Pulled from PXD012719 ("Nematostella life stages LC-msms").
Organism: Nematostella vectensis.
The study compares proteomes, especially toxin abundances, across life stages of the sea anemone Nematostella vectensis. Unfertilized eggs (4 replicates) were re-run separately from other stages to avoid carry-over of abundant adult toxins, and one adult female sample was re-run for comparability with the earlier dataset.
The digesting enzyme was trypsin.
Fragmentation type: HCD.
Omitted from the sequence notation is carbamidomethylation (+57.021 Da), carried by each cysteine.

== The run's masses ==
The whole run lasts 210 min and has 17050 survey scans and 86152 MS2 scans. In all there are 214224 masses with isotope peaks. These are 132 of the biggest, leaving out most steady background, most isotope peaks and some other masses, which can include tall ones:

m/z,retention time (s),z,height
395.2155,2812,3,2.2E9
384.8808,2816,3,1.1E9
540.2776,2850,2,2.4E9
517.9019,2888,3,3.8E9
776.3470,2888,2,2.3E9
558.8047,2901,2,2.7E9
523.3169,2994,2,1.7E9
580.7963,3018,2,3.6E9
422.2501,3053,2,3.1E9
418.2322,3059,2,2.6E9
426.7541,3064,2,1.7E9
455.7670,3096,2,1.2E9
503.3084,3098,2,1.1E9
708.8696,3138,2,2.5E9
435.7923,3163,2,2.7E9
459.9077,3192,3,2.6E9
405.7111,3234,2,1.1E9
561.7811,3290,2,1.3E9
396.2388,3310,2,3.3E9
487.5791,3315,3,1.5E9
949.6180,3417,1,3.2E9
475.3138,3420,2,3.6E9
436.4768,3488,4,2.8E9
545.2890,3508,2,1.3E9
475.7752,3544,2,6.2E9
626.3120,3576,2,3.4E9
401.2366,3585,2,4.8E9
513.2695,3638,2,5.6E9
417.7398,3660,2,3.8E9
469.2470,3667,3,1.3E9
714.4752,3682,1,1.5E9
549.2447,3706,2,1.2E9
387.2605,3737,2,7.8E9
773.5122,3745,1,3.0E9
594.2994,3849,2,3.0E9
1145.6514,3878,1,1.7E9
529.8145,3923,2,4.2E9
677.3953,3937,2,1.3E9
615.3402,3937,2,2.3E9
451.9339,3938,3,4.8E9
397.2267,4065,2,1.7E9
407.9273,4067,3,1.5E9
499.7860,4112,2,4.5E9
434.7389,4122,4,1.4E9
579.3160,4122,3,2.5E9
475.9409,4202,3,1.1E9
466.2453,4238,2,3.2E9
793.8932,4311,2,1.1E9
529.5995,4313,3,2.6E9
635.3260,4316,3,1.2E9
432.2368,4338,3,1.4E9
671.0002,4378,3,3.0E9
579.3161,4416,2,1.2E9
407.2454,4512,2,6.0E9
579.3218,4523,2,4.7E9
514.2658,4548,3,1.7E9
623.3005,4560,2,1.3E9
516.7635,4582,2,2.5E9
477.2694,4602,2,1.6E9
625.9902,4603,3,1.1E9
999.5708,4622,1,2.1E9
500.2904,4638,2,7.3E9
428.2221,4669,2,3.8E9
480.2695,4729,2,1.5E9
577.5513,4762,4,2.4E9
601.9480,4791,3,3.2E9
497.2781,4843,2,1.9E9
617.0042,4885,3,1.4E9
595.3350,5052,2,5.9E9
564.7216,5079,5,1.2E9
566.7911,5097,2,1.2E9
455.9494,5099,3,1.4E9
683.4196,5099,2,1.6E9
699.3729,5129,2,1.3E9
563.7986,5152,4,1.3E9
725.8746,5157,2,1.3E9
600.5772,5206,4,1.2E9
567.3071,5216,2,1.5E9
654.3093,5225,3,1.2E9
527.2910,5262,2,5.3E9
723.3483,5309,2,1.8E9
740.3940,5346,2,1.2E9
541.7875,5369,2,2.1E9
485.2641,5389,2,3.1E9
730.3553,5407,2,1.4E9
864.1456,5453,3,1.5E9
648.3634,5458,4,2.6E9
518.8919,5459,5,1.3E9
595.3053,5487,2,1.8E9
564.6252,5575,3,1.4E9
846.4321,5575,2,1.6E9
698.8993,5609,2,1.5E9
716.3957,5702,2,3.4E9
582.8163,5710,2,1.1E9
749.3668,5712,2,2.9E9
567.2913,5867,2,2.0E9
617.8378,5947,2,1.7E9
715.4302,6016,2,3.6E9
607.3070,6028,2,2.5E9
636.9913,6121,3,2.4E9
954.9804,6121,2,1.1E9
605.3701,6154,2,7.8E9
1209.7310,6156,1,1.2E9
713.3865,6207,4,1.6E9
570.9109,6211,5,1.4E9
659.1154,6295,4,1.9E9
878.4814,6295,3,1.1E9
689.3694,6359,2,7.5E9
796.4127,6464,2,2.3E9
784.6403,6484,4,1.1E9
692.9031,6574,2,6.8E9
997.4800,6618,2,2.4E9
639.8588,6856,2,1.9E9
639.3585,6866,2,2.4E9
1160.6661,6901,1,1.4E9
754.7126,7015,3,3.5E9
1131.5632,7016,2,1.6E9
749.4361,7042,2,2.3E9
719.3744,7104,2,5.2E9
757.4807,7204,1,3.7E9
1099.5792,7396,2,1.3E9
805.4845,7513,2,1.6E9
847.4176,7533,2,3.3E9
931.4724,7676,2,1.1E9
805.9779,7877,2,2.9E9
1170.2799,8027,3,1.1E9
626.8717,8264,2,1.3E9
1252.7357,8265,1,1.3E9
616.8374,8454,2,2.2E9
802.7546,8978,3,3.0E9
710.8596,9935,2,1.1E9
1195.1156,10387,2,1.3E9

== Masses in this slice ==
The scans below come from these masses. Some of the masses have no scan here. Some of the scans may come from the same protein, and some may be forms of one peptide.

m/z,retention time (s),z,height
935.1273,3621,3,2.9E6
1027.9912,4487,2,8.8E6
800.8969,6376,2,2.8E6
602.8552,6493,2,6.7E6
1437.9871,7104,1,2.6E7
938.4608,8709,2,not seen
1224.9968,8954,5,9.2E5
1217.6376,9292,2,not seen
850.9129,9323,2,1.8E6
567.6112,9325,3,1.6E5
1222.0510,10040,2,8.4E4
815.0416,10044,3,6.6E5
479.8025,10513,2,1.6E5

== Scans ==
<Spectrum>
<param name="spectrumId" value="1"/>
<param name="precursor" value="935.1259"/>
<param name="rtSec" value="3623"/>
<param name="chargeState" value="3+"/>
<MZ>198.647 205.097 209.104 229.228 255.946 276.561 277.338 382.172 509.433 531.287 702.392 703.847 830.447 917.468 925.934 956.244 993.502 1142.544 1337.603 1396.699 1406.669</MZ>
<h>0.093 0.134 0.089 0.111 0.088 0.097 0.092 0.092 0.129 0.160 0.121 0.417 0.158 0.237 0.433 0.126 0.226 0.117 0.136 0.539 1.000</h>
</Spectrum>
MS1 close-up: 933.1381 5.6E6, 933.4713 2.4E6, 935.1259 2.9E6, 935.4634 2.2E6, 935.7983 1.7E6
ID: none found

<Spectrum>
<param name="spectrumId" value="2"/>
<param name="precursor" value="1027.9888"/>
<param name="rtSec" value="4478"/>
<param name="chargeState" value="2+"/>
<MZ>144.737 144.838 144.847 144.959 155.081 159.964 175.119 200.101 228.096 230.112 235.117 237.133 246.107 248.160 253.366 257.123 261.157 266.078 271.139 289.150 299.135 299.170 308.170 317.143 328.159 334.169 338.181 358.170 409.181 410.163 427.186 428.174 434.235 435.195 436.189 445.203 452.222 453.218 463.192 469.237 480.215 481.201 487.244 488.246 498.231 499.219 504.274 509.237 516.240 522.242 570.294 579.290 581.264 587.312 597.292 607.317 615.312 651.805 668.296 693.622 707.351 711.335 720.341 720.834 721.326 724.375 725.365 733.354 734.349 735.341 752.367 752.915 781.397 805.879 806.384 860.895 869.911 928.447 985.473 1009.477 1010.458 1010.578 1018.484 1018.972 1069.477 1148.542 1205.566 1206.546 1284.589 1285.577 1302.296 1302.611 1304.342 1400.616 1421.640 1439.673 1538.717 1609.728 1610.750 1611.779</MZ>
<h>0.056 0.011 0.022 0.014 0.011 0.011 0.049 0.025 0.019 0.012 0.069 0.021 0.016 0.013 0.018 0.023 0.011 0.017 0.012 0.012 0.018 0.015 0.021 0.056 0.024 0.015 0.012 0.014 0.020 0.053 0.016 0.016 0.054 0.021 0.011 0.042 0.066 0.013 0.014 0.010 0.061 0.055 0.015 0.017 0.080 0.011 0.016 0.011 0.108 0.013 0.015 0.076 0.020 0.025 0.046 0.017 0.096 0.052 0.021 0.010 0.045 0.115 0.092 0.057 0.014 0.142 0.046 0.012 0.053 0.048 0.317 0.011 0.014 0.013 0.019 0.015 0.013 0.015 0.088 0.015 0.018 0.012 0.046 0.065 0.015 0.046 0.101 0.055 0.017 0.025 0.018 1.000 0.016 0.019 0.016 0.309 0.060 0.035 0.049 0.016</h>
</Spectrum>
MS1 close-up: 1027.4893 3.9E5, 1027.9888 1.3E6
ID: unknown

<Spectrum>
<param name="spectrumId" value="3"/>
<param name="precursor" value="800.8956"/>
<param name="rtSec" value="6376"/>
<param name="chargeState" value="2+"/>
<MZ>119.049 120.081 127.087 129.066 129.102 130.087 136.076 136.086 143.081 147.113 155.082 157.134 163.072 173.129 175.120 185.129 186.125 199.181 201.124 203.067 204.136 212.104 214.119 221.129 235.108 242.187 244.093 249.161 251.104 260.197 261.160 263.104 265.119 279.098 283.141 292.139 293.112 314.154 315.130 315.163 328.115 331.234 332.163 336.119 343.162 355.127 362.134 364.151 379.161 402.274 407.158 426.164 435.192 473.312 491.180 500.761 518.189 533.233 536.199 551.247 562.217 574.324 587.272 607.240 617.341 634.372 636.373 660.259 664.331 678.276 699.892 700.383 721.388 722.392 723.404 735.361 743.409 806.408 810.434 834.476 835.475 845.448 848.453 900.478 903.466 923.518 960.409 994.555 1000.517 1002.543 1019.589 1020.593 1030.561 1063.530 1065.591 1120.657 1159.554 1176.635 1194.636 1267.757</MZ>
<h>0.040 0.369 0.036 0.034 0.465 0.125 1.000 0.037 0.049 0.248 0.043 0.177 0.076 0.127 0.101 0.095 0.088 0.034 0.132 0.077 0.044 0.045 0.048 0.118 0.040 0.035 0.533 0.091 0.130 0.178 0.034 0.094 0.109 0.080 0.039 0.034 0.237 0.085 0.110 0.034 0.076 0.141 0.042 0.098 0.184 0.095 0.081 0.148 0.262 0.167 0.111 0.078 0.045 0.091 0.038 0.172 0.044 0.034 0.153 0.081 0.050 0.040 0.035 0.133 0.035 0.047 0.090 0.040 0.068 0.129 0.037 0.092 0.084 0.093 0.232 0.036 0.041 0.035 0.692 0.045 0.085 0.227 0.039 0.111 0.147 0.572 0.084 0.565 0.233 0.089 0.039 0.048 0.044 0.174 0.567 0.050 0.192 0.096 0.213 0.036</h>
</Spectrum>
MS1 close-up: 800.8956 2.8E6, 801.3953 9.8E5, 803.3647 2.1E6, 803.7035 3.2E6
ID: AGDYEAALSSYAAALK (high)
Protein: UNC-45/Cro1/She4 central domain-containing protein (NEMVEDRAFT_v1g245134, A7SGJ7)
Marked peaks:
129.066	b(2)
129.102	y(1)-H2O
130.087	y(1)-NH3
136.076	Y immonium
143.081	internal AA
147.113	y(1)
157.134	internal AL-CO
173.129	internal LS-CO
185.129	internal AL
201.124	internal LS
214.119	internal AAA
235.108	internal YA
242.187	y(2)-H2O
244.093	b(3)
251.104	internal SY
260.197	y(2)
265.119	internal YE-CO
279.098	internal DY
293.112	internal YE
331.234	y(3)
336.119	internal GDY
364.151	internal YEA
379.161	a(4)
402.274	y(4)
407.158	b(4)
473.312	y(5)
518.189	b(5)-H2O
536.199	b(5)
607.240	b(6)
636.373	y(6)
660.259	b(7)-H2O
678.276	b(7)
723.404	y(7)
810.434	y(8)
923.518	y(9)
994.555	y(10)
1065.591	y(11)
1176.635	y(12)-H2O
1194.636	y(12)

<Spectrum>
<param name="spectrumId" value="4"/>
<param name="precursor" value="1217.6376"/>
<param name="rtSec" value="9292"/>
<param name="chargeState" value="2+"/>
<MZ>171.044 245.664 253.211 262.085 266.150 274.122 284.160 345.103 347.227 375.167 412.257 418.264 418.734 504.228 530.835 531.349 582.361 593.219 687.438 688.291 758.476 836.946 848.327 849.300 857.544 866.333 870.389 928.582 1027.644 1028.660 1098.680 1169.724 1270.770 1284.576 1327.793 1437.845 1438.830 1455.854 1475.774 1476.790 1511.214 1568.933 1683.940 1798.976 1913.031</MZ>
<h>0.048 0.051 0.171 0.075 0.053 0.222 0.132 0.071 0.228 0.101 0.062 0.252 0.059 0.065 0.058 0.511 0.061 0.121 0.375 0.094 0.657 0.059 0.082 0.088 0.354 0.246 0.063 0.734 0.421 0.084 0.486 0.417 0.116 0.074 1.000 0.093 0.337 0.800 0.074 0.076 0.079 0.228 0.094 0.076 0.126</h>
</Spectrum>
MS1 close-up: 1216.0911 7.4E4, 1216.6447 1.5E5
ID: ICTFNDDIQGTAAVAVAGVLASLK (high)
Protein: Malic enzyme (NEMVEDRAFT_v1g173675, A7SRZ0)
Marked peaks:
262.085	internal CT
274.122	b(2)
345.103	internal NDD
347.227	y(3)
375.167	b(3)
418.264	y(4)
504.228	b(4)-H2O
531.349	y(5)
687.438	y(7)
758.476	y(8)
848.327	b(7)-H2O
849.300	b(7)-NH3
857.544	y(9)
866.333	b(7)
928.582	y(10)
1027.644	y(11)
1098.680	y(12)
1169.724	y(13)
1270.770	y(14)
1327.793	y(15)
1437.845	y(16)-H2O
1438.830	y(16)-NH3
1455.854	y(16)
1568.933	y(17)
1798.976	y(19)
1913.031	y(20)

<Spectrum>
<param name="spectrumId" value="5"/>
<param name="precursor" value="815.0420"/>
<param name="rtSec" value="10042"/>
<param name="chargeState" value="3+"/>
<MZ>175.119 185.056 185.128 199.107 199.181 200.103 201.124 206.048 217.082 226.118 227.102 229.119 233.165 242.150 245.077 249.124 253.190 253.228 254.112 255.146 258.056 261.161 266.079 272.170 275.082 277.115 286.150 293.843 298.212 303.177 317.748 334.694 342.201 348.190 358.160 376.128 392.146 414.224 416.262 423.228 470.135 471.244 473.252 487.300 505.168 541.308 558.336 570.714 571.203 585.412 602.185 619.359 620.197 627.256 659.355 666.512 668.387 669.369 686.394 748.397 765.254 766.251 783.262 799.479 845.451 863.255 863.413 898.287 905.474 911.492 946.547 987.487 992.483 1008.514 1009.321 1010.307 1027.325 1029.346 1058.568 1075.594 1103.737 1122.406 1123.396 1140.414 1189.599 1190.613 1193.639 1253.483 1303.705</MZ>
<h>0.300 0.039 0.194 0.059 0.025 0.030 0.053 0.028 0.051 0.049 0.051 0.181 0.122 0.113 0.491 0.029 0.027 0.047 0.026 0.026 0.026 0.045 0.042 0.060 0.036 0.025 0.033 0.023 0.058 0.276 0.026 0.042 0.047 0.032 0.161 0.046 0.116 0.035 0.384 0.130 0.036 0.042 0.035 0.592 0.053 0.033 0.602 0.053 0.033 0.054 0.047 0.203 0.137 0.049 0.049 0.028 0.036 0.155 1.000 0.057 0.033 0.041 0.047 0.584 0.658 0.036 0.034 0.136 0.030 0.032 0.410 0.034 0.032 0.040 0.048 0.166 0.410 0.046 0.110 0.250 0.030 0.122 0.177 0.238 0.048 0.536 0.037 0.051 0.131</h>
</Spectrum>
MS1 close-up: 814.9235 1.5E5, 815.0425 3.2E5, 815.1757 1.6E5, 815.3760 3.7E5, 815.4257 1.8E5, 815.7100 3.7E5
ID: CNTEDYDELIDEFIQAALQR (high)
Protein: Malic enzyme (NEMVEDRAFT_v1g173675, A7SRZ0)
Marked peaks:
175.119	y(1)
185.128	internal AL
200.103	internal QA
201.124	internal ID-CO
217.082	internal ED-CO
229.119	internal ID
233.165	internal FI-CO
242.150	internal IQ
245.077	internal ED
258.056	b(2)-NH3
261.161	internal FI
275.082	b(2)
286.150	y(2)-NH3
303.177	y(2)
342.201	internal LID
358.160	internal DEL
376.128	b(3)
392.146	internal DEF
416.262	y(3)
471.244	internal DELI
487.300	y(4)
505.168	b(4)
541.308	y(5)-NH3
558.336	y(5)
602.185	b(5)-H2O
620.197	b(5)
669.369	y(6)-NH3
686.394	y(6)
765.254	b(6)-H2O
783.262	b(6)
799.479	y(7)
898.287	b(7)
946.547	y(8)
1009.321	b(8)-H2O
1010.307	b(8)-NH3
1027.325	b(8)
1058.568	y(9)-NH3
1075.594	y(9)
1122.406	b(9)-H2O
1123.396	b(9)-NH3
1140.414	b(9)
1190.613	y(10)
1303.705	y(11)

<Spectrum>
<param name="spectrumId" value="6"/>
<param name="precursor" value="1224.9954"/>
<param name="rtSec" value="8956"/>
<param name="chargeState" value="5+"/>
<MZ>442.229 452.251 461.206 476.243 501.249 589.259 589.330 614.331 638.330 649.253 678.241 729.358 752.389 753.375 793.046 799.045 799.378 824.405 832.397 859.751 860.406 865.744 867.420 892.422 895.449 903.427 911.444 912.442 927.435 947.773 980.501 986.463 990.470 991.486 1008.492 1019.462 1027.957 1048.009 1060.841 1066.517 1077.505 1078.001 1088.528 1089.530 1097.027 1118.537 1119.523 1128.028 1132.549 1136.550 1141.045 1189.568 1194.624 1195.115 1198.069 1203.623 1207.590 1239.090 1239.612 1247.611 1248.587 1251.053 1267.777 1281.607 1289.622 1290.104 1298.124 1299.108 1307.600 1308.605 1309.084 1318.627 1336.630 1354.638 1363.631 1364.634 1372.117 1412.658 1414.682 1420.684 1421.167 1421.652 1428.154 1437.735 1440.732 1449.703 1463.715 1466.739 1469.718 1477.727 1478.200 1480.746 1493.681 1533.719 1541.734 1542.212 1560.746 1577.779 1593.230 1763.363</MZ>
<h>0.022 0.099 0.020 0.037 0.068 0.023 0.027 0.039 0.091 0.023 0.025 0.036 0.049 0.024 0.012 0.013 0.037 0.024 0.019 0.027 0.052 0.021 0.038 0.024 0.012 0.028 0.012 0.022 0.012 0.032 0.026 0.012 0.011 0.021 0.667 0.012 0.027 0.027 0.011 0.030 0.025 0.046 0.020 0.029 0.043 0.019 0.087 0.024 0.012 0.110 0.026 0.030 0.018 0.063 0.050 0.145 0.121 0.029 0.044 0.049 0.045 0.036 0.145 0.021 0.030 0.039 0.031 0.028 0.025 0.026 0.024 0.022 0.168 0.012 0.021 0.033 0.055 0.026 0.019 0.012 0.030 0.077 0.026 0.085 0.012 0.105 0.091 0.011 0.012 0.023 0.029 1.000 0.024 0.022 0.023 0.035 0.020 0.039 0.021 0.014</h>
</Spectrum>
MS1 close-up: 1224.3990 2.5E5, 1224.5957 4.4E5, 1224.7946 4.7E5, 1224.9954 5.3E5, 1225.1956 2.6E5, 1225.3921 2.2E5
ID: no confident match

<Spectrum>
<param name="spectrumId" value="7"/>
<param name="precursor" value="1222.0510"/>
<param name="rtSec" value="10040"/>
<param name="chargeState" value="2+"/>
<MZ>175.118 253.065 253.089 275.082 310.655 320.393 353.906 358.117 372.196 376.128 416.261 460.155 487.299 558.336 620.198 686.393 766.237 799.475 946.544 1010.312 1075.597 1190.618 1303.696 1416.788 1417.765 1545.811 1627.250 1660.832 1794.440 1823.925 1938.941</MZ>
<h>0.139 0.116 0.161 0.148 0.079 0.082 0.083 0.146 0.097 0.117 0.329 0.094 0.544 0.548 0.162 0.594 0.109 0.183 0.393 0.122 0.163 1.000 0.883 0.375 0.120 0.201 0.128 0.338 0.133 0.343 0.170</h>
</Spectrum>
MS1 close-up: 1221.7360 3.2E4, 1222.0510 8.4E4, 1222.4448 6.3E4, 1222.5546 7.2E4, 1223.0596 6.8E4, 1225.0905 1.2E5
The same neutral mass as scan 5, at another charge and at about the same time. Shared peaks include scan 5's y(4), y(5), y(6), y(7), y(8), y(9), y(10) and y(11).
ID: CNTEDYDELIDEFIQAALQR (fairly high)
Protein: Malic enzyme (NEMVEDRAFT_v1g173675, A7SRZ0)
Marked peaks:
175.118	y(1)
275.082	b(2)
358.117	b(3)-H2O
376.128	b(3)
416.261	y(3)
487.299	y(4)
558.336	y(5)
620.198	b(5)
686.393	y(6)
766.237	b(6)-NH3
799.475	y(7)
946.544	y(8)
1010.312	b(8)-NH3
1075.597	y(9)
1190.618	y(10)
1303.696	y(11)
1416.788	y(12)
1545.811	y(13)
1660.832	y(14)
1823.925	y(15)
1938.941	y(16)

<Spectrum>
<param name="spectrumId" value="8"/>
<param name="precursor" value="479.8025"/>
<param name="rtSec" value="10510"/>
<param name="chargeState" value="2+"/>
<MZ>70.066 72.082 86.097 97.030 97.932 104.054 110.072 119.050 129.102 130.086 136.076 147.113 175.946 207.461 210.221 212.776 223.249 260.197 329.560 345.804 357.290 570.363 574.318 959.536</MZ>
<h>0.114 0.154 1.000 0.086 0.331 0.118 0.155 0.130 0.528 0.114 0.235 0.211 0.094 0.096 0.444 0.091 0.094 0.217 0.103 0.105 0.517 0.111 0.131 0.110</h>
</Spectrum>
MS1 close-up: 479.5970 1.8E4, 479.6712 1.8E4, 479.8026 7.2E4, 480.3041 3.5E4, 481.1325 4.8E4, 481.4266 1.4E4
ID: unidentified

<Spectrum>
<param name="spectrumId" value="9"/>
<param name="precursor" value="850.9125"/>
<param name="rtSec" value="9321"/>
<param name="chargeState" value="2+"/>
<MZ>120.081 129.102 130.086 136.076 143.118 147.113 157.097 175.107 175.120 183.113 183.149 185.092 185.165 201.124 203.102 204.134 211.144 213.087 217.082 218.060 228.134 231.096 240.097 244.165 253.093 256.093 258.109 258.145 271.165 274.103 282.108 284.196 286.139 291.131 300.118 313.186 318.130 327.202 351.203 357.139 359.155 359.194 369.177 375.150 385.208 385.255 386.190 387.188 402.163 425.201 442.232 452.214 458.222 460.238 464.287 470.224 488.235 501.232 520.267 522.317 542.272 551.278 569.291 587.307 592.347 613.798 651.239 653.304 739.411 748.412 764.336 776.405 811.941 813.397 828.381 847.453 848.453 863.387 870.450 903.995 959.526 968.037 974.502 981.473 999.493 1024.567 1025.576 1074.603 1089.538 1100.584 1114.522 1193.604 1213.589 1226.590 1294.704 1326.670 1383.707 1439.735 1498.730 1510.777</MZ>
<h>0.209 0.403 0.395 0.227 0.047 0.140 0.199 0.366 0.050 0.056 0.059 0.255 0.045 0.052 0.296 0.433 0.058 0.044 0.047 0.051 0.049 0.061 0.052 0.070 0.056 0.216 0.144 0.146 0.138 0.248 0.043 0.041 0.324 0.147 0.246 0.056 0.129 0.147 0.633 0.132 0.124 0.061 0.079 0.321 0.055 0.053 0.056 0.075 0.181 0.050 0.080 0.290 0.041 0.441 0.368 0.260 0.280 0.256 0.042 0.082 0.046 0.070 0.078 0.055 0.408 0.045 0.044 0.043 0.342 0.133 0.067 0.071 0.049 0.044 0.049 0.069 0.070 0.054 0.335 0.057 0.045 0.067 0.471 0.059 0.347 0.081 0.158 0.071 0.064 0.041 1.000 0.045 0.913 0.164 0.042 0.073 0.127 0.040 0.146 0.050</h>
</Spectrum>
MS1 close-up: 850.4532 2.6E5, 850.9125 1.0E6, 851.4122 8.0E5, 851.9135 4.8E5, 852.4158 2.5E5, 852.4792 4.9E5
ID: TTDGLVDEMFGALFGK (high)
Protein: UNC-45/Cro1/She4 central domain-containing protein (NEMVEDRAFT_v1g245134, A7SGJ7)
Marked peaks:
120.081	F immonium
129.102	y(1)-H2O
130.086	y(1)-NH3
147.113	y(1)
175.107	a(2)
185.092	b(2)-H2O
203.102	b(2)
204.134	y(2)
217.082	internal TD
256.093	internal TDG-H2O
274.103	internal TDG
286.139	internal DGL
300.118	b(3)-H2O
318.130	b(3)
351.203	y(3)
357.139	b(4)-H2O
375.150	b(4)
385.208	internal DGLV
387.188	internal TDGL
460.238	a(5)
464.287	y(4)
470.224	b(5)-H2O
488.235	b(5)
569.291	b(6)-H2O
587.307	b(6)
592.347	y(6)
739.411	y(7)
870.450	y(8)
999.493	y(9)
1114.522	y(10)
1213.589	y(11)
1326.670	y(12)
1383.707	y(13)
1498.730	y(14)

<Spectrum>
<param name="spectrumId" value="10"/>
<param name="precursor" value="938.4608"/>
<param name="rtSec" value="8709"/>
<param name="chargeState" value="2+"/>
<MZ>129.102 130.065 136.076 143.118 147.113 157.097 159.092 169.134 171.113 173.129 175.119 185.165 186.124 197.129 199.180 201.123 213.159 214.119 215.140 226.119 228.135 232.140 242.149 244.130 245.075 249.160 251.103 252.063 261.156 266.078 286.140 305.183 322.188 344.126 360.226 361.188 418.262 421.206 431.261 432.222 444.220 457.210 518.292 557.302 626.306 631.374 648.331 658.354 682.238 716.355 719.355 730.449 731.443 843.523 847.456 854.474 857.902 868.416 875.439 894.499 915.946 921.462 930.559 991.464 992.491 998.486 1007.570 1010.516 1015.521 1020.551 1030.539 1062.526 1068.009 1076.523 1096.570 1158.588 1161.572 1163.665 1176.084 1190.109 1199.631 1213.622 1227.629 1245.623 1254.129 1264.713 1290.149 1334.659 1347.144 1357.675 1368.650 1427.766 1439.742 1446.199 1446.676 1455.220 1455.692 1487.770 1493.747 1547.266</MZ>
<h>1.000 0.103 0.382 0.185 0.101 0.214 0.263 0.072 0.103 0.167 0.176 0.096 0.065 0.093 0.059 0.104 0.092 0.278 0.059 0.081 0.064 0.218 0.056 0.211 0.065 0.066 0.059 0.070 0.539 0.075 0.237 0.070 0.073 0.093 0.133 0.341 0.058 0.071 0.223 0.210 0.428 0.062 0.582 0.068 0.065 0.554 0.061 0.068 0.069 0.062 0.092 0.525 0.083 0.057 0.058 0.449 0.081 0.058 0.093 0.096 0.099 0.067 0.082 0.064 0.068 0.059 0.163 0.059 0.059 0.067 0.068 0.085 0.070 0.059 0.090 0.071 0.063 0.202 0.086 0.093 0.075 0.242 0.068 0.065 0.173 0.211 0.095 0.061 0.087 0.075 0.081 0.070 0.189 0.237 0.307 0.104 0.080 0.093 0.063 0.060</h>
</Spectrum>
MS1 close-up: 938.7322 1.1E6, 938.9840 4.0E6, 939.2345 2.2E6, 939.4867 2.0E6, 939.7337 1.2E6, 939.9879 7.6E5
ID: (carb)-GIFASGSPFDPVTLPDGR (fairly high)
Protein: Malic enzyme (NEMVEDRAFT_v1g173675, A7SRZ0)
Marked peaks:
175.119	y(1)
186.124	a(2)
214.119	b(2)
232.140	y(2)
361.188	b(3)
432.222	b(4)
444.220	y(4)
557.302	y(5)
658.354	y(6)
854.474	y(8)
1213.622	y(11)
1357.675	y(13)

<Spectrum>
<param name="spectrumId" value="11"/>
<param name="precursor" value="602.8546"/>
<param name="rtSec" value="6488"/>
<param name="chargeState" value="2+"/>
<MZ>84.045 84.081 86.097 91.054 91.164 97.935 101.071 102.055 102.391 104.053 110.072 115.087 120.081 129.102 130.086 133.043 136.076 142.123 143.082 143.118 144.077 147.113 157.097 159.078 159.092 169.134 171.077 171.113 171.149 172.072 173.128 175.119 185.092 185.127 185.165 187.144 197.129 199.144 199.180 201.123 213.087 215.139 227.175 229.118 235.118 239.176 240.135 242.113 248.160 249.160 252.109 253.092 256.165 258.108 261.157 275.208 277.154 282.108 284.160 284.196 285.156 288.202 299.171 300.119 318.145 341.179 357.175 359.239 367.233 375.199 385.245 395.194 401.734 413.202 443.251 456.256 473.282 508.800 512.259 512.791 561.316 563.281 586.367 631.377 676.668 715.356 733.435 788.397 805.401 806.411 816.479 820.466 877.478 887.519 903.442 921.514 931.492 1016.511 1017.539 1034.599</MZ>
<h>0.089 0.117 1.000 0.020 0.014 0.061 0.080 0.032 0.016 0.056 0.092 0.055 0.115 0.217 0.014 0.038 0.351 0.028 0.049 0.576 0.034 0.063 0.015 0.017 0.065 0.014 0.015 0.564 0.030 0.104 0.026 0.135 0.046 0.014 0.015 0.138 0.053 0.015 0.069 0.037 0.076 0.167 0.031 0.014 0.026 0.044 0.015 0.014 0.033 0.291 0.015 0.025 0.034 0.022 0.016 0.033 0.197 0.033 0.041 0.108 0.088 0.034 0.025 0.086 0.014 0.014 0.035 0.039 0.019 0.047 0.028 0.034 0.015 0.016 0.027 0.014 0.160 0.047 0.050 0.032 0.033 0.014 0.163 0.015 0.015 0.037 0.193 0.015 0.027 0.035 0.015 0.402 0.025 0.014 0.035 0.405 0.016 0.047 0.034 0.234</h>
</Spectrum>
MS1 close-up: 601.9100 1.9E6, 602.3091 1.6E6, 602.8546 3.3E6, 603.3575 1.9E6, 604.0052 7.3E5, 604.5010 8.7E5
ID: AVLTSFINAIR (high)
Protein: UNC-45/Cro1/She4 central domain-containing protein (NEMVEDRAFT_v1g245134, A7SGJ7)
Marked peaks:
86.097	L/I immonium
120.081	F immonium
143.118	a(2)
171.113	b(2)
175.119	y(1)
185.127	internal AI
187.144	internal LT-CO
197.129	internal LT-H2O
215.139	internal LT
284.196	b(3)
288.202	y(2)
299.171	internal INA
359.239	y(3)
367.233	b(4)-H2O
375.199	internal FIN
385.245	b(4)
401.734	y(7)-H2O^2+
456.256	y(4)-NH3
473.282	y(4)
508.800	y(9)-H2O^2+
586.367	y(5)
733.435	y(6)
820.466	y(7)
921.514	y(8)
1034.599	y(9)

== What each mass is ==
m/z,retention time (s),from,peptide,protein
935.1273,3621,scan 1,unassigned,-
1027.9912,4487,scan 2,unassigned,-
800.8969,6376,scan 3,AGDYEAALSSYAAALK,UNC-45/Cro1/She4 central domain-containing protein (A7SGJ7)
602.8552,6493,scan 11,AVLTSFINAIR,UNC-45/Cro1/She4 central domain-containing protein (A7SGJ7)
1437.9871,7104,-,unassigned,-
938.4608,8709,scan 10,(carb)-GIFASGSPFDPVTLPDGR,Malic enzyme (A7SRZ0)
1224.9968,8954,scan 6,unassigned,-
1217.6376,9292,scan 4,ICTFNDDIQGTAAVAVAGVLASLK,Malic enzyme (A7SRZ0)
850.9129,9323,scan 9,TTDGLVDEMFGALFGK,UNC-45/Cro1/She4 central domain-containing protein (A7SGJ7)
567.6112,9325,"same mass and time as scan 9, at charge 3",TTDGLVDEMFGALFGK,UNC-45/Cro1/She4 central domain-containing protein (A7SGJ7)
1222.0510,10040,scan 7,CNTEDYDELIDEFIQAALQR,Malic enzyme (A7SRZ0)
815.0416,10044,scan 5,CNTEDYDELIDEFIQAALQR,Malic enzyme (A7SRZ0)
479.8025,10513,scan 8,unassigned,-

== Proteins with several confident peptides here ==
- Scans 3, 9 and 11: 3 peptides of UNC-45/Cro1/She4 central domain-containing protein (NEMVEDRAFT_v1g245134, A7SGJ7). These scans cover residues 22-37, 155-170 and 403-413 of its 691 residues.
- Scans 4, 5, 7 and 10: 3 peptides of Malic enzyme (NEMVEDRAFT_v1g173675, A7SRZ0). These scans cover residues 216-235, 263-286 and 430-447 of its 565 residues.